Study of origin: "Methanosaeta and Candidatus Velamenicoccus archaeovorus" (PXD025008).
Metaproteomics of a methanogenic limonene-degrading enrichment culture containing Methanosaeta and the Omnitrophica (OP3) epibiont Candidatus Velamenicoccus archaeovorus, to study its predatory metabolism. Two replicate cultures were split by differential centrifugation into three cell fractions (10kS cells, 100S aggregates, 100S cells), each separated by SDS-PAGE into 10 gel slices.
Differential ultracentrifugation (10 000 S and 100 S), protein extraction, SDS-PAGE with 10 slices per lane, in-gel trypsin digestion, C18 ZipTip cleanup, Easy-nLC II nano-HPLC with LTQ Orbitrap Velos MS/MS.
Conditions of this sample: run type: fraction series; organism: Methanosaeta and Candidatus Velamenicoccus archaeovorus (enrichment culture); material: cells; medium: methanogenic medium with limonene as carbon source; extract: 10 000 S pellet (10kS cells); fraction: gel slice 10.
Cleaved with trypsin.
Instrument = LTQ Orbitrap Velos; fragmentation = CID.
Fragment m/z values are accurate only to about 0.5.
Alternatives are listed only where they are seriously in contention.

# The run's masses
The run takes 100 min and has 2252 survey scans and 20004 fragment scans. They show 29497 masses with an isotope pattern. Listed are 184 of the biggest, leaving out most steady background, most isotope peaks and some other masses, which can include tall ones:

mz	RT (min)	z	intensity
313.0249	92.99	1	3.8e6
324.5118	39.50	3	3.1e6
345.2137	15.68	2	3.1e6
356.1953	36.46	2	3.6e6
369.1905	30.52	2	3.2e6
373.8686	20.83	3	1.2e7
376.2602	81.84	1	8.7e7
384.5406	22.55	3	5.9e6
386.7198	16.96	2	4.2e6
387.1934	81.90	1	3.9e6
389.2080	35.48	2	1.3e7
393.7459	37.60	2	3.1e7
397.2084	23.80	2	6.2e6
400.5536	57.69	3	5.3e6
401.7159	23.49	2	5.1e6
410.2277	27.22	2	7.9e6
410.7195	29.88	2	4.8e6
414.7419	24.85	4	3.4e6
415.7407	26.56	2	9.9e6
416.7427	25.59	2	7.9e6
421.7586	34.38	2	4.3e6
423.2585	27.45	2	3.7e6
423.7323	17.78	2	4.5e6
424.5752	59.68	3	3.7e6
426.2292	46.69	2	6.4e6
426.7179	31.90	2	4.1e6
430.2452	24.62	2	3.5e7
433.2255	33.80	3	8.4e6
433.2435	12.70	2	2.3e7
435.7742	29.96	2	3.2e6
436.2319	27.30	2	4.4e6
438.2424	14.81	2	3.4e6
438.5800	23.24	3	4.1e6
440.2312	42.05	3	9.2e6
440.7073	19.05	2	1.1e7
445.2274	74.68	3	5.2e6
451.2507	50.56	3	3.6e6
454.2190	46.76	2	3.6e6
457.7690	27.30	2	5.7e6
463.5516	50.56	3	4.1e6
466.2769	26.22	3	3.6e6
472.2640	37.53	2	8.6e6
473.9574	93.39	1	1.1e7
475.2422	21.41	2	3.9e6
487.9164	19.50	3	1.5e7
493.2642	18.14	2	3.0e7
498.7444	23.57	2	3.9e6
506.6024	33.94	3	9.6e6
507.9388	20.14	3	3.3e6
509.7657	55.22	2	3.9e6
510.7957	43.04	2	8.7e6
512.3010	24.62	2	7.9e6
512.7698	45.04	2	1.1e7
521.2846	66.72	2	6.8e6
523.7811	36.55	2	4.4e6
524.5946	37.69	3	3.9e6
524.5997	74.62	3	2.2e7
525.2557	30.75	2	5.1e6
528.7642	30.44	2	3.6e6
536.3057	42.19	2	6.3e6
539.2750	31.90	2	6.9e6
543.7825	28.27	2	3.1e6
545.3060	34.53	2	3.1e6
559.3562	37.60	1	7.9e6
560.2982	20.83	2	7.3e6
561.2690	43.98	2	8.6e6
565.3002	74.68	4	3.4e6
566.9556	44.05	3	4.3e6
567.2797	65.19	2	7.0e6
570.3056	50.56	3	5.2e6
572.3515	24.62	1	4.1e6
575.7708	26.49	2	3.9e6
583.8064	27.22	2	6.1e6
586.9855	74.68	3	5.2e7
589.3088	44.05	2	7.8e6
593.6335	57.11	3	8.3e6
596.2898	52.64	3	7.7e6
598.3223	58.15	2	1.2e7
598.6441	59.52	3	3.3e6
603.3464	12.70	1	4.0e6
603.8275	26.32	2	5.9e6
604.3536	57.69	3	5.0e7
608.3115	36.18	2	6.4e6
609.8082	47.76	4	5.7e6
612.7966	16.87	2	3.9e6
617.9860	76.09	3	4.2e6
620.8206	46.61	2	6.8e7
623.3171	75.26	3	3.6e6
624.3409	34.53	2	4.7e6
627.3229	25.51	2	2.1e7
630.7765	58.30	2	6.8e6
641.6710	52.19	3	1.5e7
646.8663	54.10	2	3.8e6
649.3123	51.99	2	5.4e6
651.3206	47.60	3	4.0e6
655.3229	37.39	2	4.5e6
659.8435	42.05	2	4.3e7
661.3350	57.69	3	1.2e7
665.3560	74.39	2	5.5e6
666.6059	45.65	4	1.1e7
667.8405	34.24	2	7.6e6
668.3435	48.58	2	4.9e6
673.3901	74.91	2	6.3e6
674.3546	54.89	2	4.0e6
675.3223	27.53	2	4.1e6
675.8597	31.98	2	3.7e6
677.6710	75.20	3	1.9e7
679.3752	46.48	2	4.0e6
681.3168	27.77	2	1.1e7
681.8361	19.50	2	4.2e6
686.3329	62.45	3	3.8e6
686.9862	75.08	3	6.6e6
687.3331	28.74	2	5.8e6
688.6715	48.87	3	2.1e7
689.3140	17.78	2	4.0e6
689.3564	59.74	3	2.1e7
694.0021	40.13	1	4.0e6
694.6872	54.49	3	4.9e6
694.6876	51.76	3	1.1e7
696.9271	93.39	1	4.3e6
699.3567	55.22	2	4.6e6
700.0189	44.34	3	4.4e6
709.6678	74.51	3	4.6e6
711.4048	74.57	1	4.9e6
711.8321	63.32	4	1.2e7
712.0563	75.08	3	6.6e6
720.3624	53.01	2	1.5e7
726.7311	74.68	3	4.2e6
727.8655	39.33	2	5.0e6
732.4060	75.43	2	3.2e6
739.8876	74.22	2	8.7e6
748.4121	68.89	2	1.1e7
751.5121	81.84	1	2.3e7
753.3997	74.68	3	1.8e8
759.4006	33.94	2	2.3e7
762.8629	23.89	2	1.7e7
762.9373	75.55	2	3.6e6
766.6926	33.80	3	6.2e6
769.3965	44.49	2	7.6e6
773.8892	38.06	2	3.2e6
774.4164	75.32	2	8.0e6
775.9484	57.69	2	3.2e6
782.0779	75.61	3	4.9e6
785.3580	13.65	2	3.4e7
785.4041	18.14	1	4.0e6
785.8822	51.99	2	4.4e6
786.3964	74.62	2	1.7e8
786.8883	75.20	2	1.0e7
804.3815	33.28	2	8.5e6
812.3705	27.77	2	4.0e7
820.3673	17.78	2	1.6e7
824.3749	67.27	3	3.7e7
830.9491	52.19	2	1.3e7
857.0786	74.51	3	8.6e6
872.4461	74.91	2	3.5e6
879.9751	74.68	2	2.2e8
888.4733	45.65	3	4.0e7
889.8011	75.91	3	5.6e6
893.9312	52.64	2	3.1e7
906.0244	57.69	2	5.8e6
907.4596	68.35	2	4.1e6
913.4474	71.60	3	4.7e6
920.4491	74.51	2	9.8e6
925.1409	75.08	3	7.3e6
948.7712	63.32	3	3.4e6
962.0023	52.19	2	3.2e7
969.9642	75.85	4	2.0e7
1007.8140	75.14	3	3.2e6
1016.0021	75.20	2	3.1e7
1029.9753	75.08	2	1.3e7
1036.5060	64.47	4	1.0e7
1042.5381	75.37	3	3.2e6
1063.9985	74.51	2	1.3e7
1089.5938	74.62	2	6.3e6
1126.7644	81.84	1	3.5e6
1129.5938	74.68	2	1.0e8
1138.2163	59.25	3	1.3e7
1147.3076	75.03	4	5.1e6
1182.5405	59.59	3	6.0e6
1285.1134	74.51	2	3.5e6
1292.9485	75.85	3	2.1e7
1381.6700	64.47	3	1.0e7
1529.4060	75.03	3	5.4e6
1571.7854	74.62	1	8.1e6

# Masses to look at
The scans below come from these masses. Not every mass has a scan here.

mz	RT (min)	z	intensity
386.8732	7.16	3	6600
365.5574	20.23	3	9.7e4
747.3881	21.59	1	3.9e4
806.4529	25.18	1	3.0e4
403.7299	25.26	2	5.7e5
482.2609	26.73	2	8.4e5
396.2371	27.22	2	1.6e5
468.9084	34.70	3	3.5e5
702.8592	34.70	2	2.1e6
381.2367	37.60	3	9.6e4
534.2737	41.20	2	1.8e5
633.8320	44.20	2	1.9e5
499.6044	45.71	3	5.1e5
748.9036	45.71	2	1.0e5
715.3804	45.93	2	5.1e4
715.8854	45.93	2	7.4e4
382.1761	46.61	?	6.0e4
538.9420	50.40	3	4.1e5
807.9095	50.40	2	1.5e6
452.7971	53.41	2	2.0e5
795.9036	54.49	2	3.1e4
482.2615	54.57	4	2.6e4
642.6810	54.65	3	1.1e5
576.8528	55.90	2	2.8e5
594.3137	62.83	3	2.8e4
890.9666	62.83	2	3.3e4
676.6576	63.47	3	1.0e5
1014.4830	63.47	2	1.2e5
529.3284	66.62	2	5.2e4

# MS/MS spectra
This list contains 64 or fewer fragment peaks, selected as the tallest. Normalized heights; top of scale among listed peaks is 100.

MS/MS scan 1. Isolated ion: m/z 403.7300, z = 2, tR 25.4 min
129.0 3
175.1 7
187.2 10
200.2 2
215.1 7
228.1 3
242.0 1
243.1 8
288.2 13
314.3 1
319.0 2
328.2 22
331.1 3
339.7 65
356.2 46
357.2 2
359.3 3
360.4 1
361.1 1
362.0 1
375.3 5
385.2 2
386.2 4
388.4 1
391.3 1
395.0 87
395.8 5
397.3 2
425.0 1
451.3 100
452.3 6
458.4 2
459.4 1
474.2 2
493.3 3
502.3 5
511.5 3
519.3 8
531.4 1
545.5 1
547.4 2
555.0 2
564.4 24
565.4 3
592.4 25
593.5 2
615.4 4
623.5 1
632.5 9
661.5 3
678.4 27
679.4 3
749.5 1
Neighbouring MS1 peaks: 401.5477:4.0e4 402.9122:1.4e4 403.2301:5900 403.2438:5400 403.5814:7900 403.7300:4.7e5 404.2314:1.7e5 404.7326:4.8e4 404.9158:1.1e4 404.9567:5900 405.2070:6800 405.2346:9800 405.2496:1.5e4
Assigned peaks: 175.1 is y1, 288.2 is y2, 451.3 is y3, 564.4 is y4, 678.4 is y5, 339.7 is y5^2, 375.3 is y6^2, 129.0 is b2, 243.1 is b3, 356.2 is b4, 519.3 is b5, 632.5 is b6, 547.4 is y4-NH3, 661.5 is y5-NH3, 502.3 is b5-NH3, 615.4 is b6-NH3, 215.1 is a3, 328.2 is a4, 395.0 is precursor-H2O^2, 357.2 is b4 M+1, 452.3 is y3 M+1, 565.4 is y4 M+1, 679.4 is y5 M+1
Potential peptides:
1) GANIYLR 99%

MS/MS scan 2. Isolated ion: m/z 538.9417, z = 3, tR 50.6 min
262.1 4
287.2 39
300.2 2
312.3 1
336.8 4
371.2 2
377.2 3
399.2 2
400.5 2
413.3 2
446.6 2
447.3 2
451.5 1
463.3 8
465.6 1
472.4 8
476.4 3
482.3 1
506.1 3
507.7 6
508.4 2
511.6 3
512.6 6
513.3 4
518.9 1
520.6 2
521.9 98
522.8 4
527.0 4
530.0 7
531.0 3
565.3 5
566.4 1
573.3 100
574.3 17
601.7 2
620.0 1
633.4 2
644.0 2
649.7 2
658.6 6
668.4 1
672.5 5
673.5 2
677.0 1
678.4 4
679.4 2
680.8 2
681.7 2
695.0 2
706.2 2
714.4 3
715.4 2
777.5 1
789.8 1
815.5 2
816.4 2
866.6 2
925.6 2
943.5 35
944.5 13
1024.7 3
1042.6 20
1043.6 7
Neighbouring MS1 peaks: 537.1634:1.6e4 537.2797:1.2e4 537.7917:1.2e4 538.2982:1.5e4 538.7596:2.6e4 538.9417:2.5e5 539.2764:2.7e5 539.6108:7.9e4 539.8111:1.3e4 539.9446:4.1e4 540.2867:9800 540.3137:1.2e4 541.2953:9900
Assigned peaks: 262.1 is y2, 377.2 is y3, 476.4 is y4, 573.3 is y5, 287.2 is y5^2, 672.5 is y6, 336.8 is y6^2, 300.2 is b2, 413.3 is b3, 714.4 is b6, 815.5 is b7, 943.5 is b8, 472.4 is b8^2, 1042.6 is b9, 521.9 is b9^2, 399.2 is b7-H2O^2, 463.3 is b8-H2O^2, 574.3 is y5 M+1, 673.5 is y6 M+1, 715.4 is b6 M+1, 944.5 is b8 M+1, 1043.6 is b9 M+1
Potential peptides:
1) IWLEGDTQVPVDSR 99%

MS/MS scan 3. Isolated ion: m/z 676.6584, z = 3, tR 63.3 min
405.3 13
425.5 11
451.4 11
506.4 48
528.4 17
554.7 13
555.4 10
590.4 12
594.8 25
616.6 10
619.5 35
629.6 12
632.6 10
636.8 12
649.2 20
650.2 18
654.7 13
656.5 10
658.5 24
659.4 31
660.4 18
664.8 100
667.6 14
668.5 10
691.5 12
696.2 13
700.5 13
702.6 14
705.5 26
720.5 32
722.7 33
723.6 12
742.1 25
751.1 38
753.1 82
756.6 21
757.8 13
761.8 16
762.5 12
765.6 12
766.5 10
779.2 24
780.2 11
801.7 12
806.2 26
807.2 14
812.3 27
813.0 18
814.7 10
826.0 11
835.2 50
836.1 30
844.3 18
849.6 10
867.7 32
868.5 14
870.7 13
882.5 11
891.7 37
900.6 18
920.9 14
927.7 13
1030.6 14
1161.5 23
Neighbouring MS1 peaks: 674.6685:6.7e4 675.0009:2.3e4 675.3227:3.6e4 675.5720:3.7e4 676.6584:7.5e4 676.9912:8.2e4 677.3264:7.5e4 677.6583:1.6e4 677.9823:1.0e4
Assigned peaks: 405.3 is y3, 506.4 is y4, 619.5 is y5, 720.5 is y6, 867.7 is y7, 700.5 is y12^2, 751.1 is y13^2, 900.6 is y16^2, 1030.6 is b10, 1161.5 is b11, 705.5 is b13^2, 927.7 is b17^2, 891.7 is y16-H2O^2, 753.1 is b14-H2O^2, 528.4 is b5 or y9^2, 868.5 is y7 M+1
Potential peptides:
1) IDIGETTQDGMFTLTETR 99%

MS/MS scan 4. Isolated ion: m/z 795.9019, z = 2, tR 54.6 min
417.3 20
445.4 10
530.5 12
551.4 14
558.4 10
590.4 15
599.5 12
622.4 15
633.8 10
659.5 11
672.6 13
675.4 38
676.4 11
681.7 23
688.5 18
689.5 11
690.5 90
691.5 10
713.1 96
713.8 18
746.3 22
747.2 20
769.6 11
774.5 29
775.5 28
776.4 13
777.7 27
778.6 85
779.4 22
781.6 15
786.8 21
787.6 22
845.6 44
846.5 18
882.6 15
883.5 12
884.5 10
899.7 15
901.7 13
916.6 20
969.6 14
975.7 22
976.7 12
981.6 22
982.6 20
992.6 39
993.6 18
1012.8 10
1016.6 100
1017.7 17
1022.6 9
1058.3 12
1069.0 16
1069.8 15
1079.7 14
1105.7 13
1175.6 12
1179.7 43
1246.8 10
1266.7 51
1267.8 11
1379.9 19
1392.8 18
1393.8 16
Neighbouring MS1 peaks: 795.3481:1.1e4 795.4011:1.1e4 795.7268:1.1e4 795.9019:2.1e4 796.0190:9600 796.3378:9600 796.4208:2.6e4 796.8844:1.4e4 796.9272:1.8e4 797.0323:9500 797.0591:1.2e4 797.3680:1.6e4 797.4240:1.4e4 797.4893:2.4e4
Assigned peaks: 675.4 is y6, 774.5 is y7, 845.6 is y8, 992.6 is y9, 1105.7 is y10, 1392.8 is y13, 599.5 is b6, 916.6 is b9, 1246.8 is b12, 746.3 is b7 or y14^2, 676.4 is y6 M+1, 846.5 is y8 M+1, 993.6 is y9 M+1, 1393.8 is y13 M+1
Potential peptides:
1) VVGDDLFAVNTDPTK 99%

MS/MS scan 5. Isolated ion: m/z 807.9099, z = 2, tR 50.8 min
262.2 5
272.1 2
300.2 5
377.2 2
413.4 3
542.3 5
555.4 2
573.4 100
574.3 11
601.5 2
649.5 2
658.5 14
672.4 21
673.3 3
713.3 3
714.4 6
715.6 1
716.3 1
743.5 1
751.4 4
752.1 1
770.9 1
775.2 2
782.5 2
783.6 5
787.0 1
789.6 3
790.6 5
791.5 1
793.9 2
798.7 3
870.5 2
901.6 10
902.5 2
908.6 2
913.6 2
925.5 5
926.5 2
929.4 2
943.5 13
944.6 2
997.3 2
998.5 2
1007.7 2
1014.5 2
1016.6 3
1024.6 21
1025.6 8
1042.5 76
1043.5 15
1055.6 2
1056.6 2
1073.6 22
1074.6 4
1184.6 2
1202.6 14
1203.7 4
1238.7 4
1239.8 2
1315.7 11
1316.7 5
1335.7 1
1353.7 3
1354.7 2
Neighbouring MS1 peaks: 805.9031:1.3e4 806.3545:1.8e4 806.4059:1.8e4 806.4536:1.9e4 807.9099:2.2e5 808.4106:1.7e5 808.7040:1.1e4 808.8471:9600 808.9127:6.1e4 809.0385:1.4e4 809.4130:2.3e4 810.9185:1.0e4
Same neutral mass as scan 2, at another charge and at about the same time. Recurring here: scan 2's b3, b6, b8, b9, y2, y3, y5 and y6.
Assigned peaks: 262.2 is y2, 377.2 is y3, 573.4 is y5, 672.4 is y6, 901.6 is y8, 1016.6 is y9, 1073.6 is y10, 1202.6 is y11, 1315.7 is y12, 658.5 is y12^2, 751.4 is y13^2, 300.2 is b2, 413.4 is b3, 542.3 is b4, 714.4 is b6, 943.5 is b8, 1042.5 is b9, 1238.7 is b11, 1353.7 is b12, 555.4 is y5-H2O, 782.5 is y7-H2O, 998.5 is y9-H2O, 1184.6 is y11-H2O, 649.5 is y12-H2O^2, 925.5 is b8-H2O, 1024.6 is b9-H2O, 1335.7 is b12-H2O, 574.3 is y5 M+1, 673.3 is y6 M+1, 715.6 is b6 M+1, 902.5 is y8 M+1, 944.6 is b8 M+1, 1043.5 is b9 M+1, 1074.6 is y10 M+1, 1203.7 is y11 M+1, 1239.8 is b11 M+1, 1316.7 is y12 M+1, 1354.7 is b12 M+1
Potential peptides:
1) IWLEGDTQVPVDSR 99%

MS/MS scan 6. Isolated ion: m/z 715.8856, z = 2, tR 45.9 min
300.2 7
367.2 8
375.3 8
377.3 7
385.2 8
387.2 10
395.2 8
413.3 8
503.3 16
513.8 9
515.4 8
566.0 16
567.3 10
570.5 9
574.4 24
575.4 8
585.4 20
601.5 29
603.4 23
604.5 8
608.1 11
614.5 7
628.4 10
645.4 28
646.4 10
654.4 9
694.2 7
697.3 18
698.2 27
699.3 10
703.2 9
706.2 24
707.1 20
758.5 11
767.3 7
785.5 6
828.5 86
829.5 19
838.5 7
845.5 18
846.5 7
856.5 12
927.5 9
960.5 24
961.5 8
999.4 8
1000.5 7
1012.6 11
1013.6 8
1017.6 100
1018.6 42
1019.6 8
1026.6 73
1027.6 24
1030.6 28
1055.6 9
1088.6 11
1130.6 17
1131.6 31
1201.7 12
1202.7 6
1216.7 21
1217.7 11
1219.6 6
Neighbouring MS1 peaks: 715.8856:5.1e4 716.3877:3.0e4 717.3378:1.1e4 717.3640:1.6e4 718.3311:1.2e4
Assigned peaks: 375.3 is y3, 503.3 is y4, 574.4 is y5, 645.4 is y6, 758.5 is y7, 845.5 is y8, 960.5 is y9, 1017.6 is y10, 1130.6 is y11, 566.0 is y11^2, 1201.7 is y12, 601.5 is y12^2, 300.2 is b3, 413.3 is b4, 585.4 is b6, 785.5 is b8, 856.5 is b9, 927.5 is b10, 1055.6 is b11, 628.4 is y6-NH3, 395.2 is b4-H2O, 567.3 is b6-H2O, 654.4 is b7-H2O, 767.3 is b8-H2O, 838.5 is b9-H2O, 385.2 is a4, 828.5 is y8-NH3 or a9, 575.4 is y5 M+1, 646.4 is y6 M+1, 846.5 is y8 M+1, 961.5 is y9 M+1, 1018.6 is y10 M+1, 1202.7 is y12 M+1
Potential peptides:
1) EVAIGDSLAAQVEK at M+1 90%

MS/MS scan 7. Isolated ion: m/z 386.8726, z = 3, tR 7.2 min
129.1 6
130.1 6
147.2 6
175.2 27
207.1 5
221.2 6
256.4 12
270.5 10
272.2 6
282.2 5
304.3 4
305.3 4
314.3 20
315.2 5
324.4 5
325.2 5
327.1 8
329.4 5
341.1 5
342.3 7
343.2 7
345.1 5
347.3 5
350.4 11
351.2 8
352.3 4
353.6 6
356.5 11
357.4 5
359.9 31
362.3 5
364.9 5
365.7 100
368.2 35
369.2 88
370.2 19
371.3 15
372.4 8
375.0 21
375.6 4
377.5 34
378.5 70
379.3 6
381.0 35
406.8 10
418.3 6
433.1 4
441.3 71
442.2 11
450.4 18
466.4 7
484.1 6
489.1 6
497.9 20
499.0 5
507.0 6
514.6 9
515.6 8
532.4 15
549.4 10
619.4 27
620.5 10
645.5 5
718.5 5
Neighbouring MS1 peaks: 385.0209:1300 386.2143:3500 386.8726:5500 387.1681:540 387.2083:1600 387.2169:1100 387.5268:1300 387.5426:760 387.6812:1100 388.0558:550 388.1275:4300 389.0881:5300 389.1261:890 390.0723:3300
Assigned peaks: 147.2 is y1, 347.3 is y3, 418.3 is y4, 532.4 is y5, 619.4 is y6, 718.5 is y7, 359.9 is y7^2, 304.3 is b2, 441.3 is b3, 314.3 is b5^2, 406.8 is b7^2, 450.4 is b8^2, 381.0 is precursor-H2O^3, 442.2 is b3 M+1, 620.5 is y6 M+1
Potential peptides:
1) M(ox)RHVSNASIK 95%

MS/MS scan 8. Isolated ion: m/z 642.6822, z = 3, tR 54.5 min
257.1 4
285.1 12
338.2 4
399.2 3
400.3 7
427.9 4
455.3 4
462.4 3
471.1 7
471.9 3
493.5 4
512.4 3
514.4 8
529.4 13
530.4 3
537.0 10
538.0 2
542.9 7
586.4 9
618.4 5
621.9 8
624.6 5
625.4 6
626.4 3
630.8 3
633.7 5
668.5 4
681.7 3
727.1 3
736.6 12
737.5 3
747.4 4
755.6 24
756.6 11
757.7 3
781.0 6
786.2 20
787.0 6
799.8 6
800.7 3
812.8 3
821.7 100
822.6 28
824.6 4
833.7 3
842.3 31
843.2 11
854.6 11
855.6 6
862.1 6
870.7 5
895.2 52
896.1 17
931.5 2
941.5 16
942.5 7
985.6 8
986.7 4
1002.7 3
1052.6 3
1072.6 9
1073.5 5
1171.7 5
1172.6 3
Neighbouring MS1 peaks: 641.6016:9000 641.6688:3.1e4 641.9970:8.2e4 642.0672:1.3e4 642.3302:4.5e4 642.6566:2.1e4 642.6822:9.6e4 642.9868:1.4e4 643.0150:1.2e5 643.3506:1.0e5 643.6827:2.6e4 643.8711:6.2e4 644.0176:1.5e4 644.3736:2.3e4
Assigned peaks: 400.3 is y3, 529.4 is y4, 755.6 is y6, 854.6 is y7, 985.6 is y8, 493.5 is y8^2, 542.9 is y9^2, 736.6 is y13^2, 786.2 is y14^2, 821.7 is y15^2, 895.2 is y16^2, 285.1 is b2, 455.3 is b4, 941.5 is b9, 1072.6 is b10, 537.0 is b10^2, 1171.7 is b11, 586.4 is b11^2, 625.4 is y5-NH3, 338.2 is b3-H2O, 842.3 is b8 or b15^2, 530.4 is y4 M+1, 626.4 is y5-NH3 M+1, 756.6 is y6 M+1, 855.6 is y7 M+1, 942.5 is b9 M+1, 986.7 is y8 M+1, 1073.5 is b10 M+1, 1172.6 is b11 M+1
Potential peptides:
1) HFAVSNADVMVILERPK 99%

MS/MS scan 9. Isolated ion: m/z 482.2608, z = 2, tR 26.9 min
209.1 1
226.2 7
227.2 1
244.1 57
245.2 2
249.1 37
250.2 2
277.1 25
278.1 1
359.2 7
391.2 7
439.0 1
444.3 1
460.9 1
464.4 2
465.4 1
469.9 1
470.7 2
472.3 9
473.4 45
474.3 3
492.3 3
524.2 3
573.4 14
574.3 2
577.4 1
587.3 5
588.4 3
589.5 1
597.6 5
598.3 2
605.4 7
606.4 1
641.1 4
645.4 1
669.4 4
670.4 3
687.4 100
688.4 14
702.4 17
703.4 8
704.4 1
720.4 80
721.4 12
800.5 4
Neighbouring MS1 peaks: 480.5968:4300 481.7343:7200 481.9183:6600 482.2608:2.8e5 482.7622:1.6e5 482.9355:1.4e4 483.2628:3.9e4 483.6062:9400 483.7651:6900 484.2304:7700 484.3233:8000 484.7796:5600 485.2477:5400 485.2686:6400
Assigned peaks: 244.1 is y2, 359.2 is y3, 472.3 is y4, 573.4 is y5, 687.4 is y6, 277.1 is b2, 391.2 is b3, 492.3 is b4, 605.4 is b5, 720.4 is b6, 226.2 is y2-H2O, 669.4 is y6-H2O, 587.3 is b5-H2O, 702.4 is b6-H2O, 249.1 is a2, 473.4 is precursor-H2O^2, 574.3 is y5 M+1, 606.4 is b5 M+1, 688.4 is y6 M+1, 721.4 is b6 M+1
Potential peptides:
1) YLNTIDPK 99%

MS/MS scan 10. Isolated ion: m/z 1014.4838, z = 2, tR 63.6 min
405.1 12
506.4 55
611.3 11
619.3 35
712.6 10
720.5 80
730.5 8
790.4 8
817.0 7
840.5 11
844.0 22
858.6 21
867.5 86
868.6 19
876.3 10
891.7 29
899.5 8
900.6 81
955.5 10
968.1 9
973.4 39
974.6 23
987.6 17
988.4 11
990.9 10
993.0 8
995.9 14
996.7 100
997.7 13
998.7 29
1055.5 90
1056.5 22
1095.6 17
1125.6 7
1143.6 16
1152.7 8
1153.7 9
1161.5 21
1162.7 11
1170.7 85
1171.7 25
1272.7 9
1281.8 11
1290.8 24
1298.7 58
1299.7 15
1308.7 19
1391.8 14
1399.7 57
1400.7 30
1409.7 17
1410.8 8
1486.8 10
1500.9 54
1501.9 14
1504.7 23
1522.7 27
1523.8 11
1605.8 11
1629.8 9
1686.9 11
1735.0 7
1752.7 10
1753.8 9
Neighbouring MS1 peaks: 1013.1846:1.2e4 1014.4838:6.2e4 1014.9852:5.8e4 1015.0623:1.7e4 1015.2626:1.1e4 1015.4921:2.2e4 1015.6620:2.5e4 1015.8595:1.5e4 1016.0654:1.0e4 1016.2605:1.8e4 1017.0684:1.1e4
Same neutral mass as scan 3, at another charge and at about the same time. Shared peaks include that scan's b11, y3, y4, y5, y6, y7 and y16^2.
Assigned peaks: 405.1 is y3, 506.4 is y4, 619.3 is y5, 720.5 is y6, 867.5 is y7, 998.7 is y8, 1055.5 is y9, 1170.7 is y10, 1298.7 is y11, 1399.7 is y12, 1500.9 is y13, 1629.8 is y14, 1686.9 is y15, 844.0 is y15^2, 900.6 is y16^2, 730.5 is b7, 858.6 is b8, 973.4 is b9, 1161.5 is b11, 1308.7 is b12, 1409.7 is b13, 1522.7 is b14, 1152.7 is y10-H2O, 891.7 is y16-H2O^2, 611.3 is b6-H2O, 712.6 is b7-H2O, 840.5 is b8-H2O, 955.5 is b9-H2O, 1143.6 is b11-H2O, 1391.8 is b13-H2O, 1504.7 is b14-H2O, 1605.8 is b15-H2O, 1735.0 is b16-H2O, 868.6 is y7 M+1, 974.6 is b9 M+1, 1056.5 is y9 M+1, 1162.7 is b11 M+1, 1171.7 is y10 M+1, 1299.7 is y11 M+1, 1400.7 is y12 M+1, 1410.8 is b13 M+1, 1501.9 is y13 M+1, 1523.8 is b14 M+1
Potential peptides:
1) IDIGETTQDGMFTLTETR 99%

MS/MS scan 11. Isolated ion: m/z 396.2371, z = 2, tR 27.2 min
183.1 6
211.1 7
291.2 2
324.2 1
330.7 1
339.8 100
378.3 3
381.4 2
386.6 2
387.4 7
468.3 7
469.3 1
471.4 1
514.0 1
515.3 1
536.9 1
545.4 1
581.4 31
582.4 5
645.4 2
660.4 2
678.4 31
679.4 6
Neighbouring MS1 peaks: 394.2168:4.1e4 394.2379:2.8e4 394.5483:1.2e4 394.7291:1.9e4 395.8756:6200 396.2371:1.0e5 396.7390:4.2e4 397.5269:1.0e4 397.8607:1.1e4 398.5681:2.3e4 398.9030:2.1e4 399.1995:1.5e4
Assigned peaks: 468.3 is y4, 581.4 is y5, 291.2 is y5^2, 678.4 is y6, 339.8 is y6^2, 211.1 is b2, 645.4 is b6, 183.1 is a2, 387.4 is precursor-H2O^2, 469.3 is y4 M+1, 582.4 is y5 M+1, 679.4 is y6 M+1
Potential peptides:
1) LPLSYAK 95%

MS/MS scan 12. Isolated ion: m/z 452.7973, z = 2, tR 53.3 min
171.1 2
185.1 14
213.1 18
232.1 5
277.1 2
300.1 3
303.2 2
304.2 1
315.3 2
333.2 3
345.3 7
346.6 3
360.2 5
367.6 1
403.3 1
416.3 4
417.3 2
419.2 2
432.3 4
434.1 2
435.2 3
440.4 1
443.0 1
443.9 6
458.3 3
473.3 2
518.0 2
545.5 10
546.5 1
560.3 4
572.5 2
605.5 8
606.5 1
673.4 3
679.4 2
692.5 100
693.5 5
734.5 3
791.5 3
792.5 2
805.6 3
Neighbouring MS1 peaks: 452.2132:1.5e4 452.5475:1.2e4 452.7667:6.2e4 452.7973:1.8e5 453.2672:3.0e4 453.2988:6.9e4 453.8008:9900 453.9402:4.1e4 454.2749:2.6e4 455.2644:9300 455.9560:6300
Assigned peaks: 333.2 is y3, 432.3 is y4, 545.5 is y5, 692.5 is y6, 805.6 is y7, 213.1 is b2, 360.2 is b3, 473.3 is b4, 185.1 is a2, 443.9 is precursor-H2O^2, 546.5 is y5 M+1, 693.5 is y6 M+1
Potential peptides:
1) VLFLVSVK 99%

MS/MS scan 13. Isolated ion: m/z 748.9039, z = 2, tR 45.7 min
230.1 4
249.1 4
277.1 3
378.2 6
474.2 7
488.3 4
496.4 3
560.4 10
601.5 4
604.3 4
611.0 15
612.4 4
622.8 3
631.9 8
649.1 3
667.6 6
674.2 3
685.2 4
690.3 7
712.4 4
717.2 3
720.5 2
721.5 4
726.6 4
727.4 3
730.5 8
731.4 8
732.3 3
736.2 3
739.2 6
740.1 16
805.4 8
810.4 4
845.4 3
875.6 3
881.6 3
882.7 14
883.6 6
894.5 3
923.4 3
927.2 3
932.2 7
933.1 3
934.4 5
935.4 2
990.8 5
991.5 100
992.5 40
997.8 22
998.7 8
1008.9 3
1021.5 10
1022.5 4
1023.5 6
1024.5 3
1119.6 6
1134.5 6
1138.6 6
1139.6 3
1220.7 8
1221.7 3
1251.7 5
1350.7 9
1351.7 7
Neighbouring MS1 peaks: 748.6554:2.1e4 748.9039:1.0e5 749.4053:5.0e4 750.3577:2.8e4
Assigned peaks: 474.2 is y4, 894.5 is y8, 991.5 is y9, 496.4 is y9^2, 1119.6 is y10, 560.4 is y10^2, 1220.7 is y11, 611.0 is y11^2, 277.1 is b2, 378.2 is b3, 1023.5 is b9, 1138.6 is b10, 1251.7 is b11, 1350.7 is b12, 488.3 is b4-H2O, 249.1 is a2, 740.1 is precursor-H2O^2, 992.5 is y9 M+1, 1024.5 is b9 M+1, 1139.6 is b10 M+1, 1221.7 is y11 M+1, 1351.7 is b12 M+1
Potential peptides:
1) YLTKPFSADDLVK 99%

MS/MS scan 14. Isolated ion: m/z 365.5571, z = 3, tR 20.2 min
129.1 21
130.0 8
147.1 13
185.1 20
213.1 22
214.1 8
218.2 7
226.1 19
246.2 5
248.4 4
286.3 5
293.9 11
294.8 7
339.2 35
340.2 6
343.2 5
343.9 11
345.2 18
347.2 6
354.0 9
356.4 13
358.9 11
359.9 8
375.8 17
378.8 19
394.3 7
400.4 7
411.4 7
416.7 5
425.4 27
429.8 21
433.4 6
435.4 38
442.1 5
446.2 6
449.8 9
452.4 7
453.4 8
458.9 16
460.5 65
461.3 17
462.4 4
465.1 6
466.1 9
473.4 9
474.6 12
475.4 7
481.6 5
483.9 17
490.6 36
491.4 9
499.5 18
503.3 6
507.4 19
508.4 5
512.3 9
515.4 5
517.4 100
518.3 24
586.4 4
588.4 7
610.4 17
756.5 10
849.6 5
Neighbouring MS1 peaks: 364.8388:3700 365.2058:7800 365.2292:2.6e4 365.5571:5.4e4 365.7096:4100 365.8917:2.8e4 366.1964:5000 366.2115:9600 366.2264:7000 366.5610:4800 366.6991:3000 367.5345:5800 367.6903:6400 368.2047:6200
Assigned peaks: none
Potential peptides: not identified

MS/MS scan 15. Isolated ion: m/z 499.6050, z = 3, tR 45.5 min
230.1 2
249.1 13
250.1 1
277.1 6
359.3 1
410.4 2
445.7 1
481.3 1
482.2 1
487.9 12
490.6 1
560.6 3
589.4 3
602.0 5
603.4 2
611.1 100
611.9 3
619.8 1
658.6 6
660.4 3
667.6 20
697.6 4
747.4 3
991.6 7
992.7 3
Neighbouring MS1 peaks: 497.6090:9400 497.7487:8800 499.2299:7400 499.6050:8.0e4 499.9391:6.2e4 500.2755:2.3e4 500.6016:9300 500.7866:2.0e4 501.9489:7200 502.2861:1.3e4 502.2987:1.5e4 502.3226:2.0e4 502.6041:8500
Same neutral mass as scan 13, at another charge and at about the same time. Recurring here: scan 13's b2, y9, y10^2 and y11^2.
Assigned peaks: 359.3 is y3, 589.4 is y5, 660.4 is y6, 747.4 is y7, 991.6 is y9, 560.6 is y10^2, 611.1 is y11^2, 667.6 is y12^2, 277.1 is b2, 603.4 is b5, 487.9 is y9-NH3^2, 602.0 is y11-H2O^2, 658.6 is y12-H2O^2, 249.1 is a2, 992.7 is y9 M+1
Potential peptides:
1) YLTKPFSADDLVK 99%

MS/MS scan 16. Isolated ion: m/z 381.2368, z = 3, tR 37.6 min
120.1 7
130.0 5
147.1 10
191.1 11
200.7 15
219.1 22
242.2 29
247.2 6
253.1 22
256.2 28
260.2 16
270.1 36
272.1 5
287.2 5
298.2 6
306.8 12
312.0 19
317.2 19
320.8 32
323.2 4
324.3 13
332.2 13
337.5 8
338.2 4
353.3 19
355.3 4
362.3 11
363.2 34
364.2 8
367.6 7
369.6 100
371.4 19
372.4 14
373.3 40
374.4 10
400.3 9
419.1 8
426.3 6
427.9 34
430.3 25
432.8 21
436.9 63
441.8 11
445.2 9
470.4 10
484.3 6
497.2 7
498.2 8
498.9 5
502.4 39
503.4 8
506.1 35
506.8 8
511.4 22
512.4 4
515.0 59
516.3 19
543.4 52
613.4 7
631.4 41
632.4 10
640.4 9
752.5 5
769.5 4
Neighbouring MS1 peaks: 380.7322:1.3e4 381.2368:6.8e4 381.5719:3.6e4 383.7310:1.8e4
Assigned peaks: 147.1 is y1, 260.2 is y2, 373.3 is y3, 502.4 is y4, 631.4 is y5, 436.9 is y7^2, 515.0 is y8^2, 270.1 is b2, 511.4 is b4, 256.2 is b4^2, 640.4 is b5, 320.8 is b5^2, 769.5 is b6, 441.8 is b7^2, 484.3 is y4-H2O, 613.4 is y5-H2O, 371.4 is y6-H2O^2, 253.1 is b2-NH3, 247.2 is b4-H2O^2, 432.8 is b7-H2O^2, 242.2 is a2 or y2-H2O, 374.4 is y3 M+1, 503.4 is y4 M+1, 512.4 is b4 M+1, 632.4 is y5 M+1
Potential peptides:
1) IRLQEELLK 99%

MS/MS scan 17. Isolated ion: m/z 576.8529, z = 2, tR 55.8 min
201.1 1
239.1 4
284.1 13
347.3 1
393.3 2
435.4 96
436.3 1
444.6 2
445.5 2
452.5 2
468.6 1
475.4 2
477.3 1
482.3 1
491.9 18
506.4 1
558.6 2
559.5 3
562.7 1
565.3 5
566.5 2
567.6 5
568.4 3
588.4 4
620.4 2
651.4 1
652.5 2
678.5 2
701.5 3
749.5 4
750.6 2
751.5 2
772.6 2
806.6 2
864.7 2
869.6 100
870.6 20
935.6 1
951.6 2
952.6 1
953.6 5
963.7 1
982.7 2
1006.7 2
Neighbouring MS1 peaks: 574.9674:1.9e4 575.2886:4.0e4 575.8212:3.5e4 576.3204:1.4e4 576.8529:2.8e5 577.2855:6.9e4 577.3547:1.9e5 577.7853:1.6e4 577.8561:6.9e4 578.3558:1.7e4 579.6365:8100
Assigned peaks: 347.3 is y3, 475.4 is y4, 588.4 is y5, 701.5 is y6, 772.6 is y7, 869.6 is y8, 435.4 is y8^2, 491.9 is y9^2, 284.1 is b3, 565.3 is b6, 678.5 is b7, 806.6 is b8, 935.6 is b9, 1006.7 is b10, 566.5 is b6 M+1, 870.6 is y8 M+1
Potential peptides:
1) GLIPAIIQEAK 99%

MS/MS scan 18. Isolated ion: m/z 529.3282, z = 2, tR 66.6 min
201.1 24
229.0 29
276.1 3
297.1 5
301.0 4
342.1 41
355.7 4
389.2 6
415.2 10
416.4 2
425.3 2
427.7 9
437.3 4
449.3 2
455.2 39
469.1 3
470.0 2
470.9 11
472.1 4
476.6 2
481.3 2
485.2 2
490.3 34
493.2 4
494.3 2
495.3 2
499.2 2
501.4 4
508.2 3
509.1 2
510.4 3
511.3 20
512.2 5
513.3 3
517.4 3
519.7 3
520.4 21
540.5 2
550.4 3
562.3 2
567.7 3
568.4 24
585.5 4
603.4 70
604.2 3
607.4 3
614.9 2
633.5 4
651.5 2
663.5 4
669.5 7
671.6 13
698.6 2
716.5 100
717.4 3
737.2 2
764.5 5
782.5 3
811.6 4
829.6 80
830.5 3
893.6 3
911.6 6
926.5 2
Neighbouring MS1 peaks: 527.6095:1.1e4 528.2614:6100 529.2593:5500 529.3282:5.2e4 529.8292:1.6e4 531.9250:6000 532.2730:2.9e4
Assigned peaks: 276.1 is y2, 389.2 is y3, 490.3 is y4, 603.4 is y5, 716.5 is y6, 829.6 is y7, 415.2 is y7^2, 229.0 is b2, 342.1 is b3, 455.2 is b4, 568.4 is b5, 669.5 is b6, 782.5 is b7, 911.6 is b8, 698.6 is y6-H2O, 811.6 is y7-H2O, 437.3 is b4-H2O, 550.4 is b5-H2O, 651.5 is b6-H2O, 764.5 is b7-H2O, 893.6 is b8-H2O, 201.1 is a2, 520.4 is precursor-H2O^2, 604.2 is y5 M+1, 717.4 is y6 M+1, 830.5 is y7 M+1
Potential peptides:
1) DLLLLTIEK 99%

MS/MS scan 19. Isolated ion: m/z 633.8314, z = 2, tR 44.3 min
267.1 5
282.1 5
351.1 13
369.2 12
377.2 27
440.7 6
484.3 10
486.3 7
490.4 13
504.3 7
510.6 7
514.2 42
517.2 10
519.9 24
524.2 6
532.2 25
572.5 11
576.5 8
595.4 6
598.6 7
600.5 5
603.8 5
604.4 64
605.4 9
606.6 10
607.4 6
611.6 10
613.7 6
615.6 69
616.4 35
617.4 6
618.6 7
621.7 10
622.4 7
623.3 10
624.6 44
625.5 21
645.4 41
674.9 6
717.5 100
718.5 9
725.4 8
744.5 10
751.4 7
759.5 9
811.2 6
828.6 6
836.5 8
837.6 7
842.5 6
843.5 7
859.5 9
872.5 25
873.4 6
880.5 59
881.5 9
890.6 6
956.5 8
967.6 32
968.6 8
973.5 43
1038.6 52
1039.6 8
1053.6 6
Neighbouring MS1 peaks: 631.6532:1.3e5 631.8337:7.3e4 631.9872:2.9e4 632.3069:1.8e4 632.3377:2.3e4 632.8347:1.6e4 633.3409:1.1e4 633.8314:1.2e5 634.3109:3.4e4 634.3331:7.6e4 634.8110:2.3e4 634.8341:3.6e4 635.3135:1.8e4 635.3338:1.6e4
Assigned peaks: 377.2 is y3, 490.4 is y4, 604.4 is y5, 717.5 is y6, 880.5 is y7, 967.6 is y8, 484.3 is y8^2, 1038.6 is y9, 519.9 is y9^2, 890.6 is b8, 369.2 is b4-H2O, 532.2 is b5-H2O, 645.4 is b6-H2O, 759.5 is b7-H2O, 872.5 is b8-H2O, 973.5 is b9-H2O, 624.6 is precursor-H2O^2, 605.4 is y5 M+1, 718.5 is y6 M+1, 881.5 is y7 M+1, 968.6 is y8 M+1, 1039.6 is y9 M+1
Potential peptides:
1) EVASYLNITEK 99%

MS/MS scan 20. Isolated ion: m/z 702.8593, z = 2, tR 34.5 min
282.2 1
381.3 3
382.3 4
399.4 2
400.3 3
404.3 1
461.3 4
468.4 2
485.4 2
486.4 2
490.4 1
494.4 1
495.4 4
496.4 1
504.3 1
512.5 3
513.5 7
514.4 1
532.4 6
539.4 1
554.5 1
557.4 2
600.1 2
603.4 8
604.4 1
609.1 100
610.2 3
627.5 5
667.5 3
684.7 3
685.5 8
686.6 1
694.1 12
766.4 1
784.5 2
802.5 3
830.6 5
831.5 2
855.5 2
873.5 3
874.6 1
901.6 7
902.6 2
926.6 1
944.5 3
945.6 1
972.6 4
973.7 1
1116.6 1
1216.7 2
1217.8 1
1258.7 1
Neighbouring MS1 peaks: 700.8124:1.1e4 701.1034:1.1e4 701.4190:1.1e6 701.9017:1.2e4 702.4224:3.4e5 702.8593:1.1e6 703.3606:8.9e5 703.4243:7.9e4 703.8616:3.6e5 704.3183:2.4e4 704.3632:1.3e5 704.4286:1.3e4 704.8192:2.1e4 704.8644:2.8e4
Assigned peaks: 404.3 is y4, 461.3 is y5, 532.4 is y6, 603.4 is y7, 830.6 is y9, 901.6 is y10, 972.6 is y11, 1216.7 is y13, 609.1 is y13^2, 802.5 is b8, 873.5 is b9, 944.5 is b10, 1116.6 is b12, 1258.7 is b14, 557.4 is b6-H2O, 685.5 is y8-NH3 or b7-H2O, 694.1 is precursor-H2O^2, 604.4 is y7 M+1, 831.5 is y9 M+1, 874.6 is b9 M+1, 902.6 is y10 M+1, 945.6 is b10 M+1, 973.7 is y11 M+1, 1217.8 is y13 M+1
Potential peptides:
1) STPFAAQVAAGDAAK 99%

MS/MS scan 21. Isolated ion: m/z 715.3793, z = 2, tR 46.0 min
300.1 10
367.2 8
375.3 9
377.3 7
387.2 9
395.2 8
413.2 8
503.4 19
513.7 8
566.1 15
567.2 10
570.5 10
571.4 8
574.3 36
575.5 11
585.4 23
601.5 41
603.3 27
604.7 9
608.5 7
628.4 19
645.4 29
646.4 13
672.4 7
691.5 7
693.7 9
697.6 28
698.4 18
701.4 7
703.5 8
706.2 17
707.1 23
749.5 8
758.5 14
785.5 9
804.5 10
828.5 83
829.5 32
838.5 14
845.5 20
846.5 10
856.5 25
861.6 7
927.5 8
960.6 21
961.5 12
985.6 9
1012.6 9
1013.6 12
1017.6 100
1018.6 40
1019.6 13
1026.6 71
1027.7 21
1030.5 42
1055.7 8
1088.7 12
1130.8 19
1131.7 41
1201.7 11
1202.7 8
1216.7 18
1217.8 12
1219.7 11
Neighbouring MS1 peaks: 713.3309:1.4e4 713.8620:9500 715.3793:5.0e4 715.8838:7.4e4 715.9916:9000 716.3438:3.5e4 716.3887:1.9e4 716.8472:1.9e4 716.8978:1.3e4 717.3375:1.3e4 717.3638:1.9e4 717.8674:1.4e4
Assigned peaks: 375.3 is y3, 503.4 is y4, 574.3 is y5, 645.4 is y6, 758.5 is y7, 845.5 is y8, 960.6 is y9, 1017.6 is y10, 566.1 is y11^2, 1201.7 is y12, 601.5 is y12^2, 300.1 is b3, 413.2 is b4, 585.4 is b6, 672.4 is b7, 785.5 is b8, 856.5 is b9, 927.5 is b10, 1055.7 is b11, 628.4 is y6-NH3, 395.2 is b4-H2O, 838.5 is b9-H2O, 828.5 is y8-NH3 or a9, 575.5 is y5 M+1, 646.4 is y6 M+1, 846.5 is y8 M+1, 961.5 is y9 M+1, 1018.6 is y10 M+1, 1202.7 is y12 M+1
Potential peptides:
1) EVAIGDSLAAQVEK 99%

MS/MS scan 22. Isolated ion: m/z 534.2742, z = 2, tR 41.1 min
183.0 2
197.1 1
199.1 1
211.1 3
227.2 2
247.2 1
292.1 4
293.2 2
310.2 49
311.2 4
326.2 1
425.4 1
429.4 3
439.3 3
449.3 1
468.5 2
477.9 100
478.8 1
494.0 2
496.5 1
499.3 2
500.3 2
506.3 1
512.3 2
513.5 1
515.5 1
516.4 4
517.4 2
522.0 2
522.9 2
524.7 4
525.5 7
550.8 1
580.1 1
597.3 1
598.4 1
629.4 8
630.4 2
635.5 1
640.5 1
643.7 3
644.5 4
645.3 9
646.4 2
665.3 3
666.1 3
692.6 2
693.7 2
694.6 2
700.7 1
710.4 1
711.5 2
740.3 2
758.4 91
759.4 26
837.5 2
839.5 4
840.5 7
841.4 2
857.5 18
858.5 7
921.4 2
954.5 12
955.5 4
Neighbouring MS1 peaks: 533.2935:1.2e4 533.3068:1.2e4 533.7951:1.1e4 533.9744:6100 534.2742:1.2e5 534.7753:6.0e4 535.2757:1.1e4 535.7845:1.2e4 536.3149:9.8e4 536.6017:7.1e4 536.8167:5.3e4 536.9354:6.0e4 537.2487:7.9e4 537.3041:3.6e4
Assigned peaks: none
Potential peptides: unknown

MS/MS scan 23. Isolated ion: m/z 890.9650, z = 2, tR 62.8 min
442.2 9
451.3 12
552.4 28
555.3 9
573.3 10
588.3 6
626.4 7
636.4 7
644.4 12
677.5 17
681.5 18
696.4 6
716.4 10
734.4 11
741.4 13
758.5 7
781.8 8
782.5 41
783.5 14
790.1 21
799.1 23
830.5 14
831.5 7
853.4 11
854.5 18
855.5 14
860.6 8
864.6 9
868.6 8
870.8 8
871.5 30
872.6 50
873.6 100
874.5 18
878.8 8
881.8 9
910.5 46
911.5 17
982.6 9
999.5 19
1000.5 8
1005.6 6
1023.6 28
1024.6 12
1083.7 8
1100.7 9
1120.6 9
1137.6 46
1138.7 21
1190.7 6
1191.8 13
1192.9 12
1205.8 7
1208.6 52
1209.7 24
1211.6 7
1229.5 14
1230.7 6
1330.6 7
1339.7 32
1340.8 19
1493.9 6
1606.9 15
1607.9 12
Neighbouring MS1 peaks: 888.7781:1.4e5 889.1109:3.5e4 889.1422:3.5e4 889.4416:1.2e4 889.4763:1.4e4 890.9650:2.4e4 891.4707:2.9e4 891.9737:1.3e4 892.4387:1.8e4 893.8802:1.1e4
Assigned peaks: 451.3 is y3, 552.4 is y4, 681.5 is y5, 782.5 is y6, 910.5 is y7, 1023.6 is y8, 1137.6 is y9, 1208.6 is y10, 1339.7 is y11, 799.1 is y14^2, 442.2 is b5, 573.3 is b6, 644.4 is b7, 758.5 is b8, 871.5 is b9, 999.5 is b10, 1100.7 is b11, 1229.5 is b12, 1330.6 is b13, 1493.9 is b14, 1606.9 is b15, 1005.6 is y8-H2O, 1120.6 is y9-NH3, 1190.7 is y10-H2O, 790.1 is y14-H2O^2, 555.3 is b6-H2O, 626.4 is b7-H2O, 741.4 is b8-NH3, 853.4 is b9-H2O, 854.5 is b9-NH3, 982.6 is b10-NH3, 1083.7 is b11-NH3, 1211.6 is b12-H2O, 783.5 is y6 M+1, 911.5 is y7 M+1, 1000.5 is b10 M+1, 1024.6 is y8 M+1, 1138.7 is y9 M+1, 1209.7 is y10 M+1, 1230.7 is b12 M+1, 1340.8 is y11 M+1, 1607.9 is b15 M+1
Potential peptides:
1) ALSGLMANLQTETYIR 99%

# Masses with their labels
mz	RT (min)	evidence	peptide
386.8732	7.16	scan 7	M(ox)RHVSNASIK
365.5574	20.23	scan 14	unknown
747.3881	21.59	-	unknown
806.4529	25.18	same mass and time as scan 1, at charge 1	GANIYLR
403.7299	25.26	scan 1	GANIYLR
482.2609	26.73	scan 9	YLNTIDPK
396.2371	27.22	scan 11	LPLSYAK
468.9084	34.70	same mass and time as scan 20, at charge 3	STPFAAQVAAGDAAK
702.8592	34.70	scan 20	STPFAAQVAAGDAAK
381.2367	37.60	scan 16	IRLQEELLK
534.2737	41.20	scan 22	unknown
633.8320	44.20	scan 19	EVASYLNITEK
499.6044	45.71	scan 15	YLTKPFSADDLVK
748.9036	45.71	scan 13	YLTKPFSADDLVK
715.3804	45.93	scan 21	EVAIGDSLAAQVEK
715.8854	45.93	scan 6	EVAIGDSLAAQVEK at M+1
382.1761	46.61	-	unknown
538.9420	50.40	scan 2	IWLEGDTQVPVDSR
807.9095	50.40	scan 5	IWLEGDTQVPVDSR
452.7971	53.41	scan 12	VLFLVSVK
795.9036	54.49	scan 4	VVGDDLFAVNTDPTK
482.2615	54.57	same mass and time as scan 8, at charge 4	HFAVSNADVMVILERPK
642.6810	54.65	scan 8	HFAVSNADVMVILERPK
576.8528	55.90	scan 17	GLIPAIIQEAK
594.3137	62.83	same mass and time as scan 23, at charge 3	ALSGLMANLQTETYIR
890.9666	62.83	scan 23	ALSGLMANLQTETYIR
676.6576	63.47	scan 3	IDIGETTQDGMFTLTETR
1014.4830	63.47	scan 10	IDIGETTQDGMFTLTETR
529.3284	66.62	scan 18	DLLLLTIEK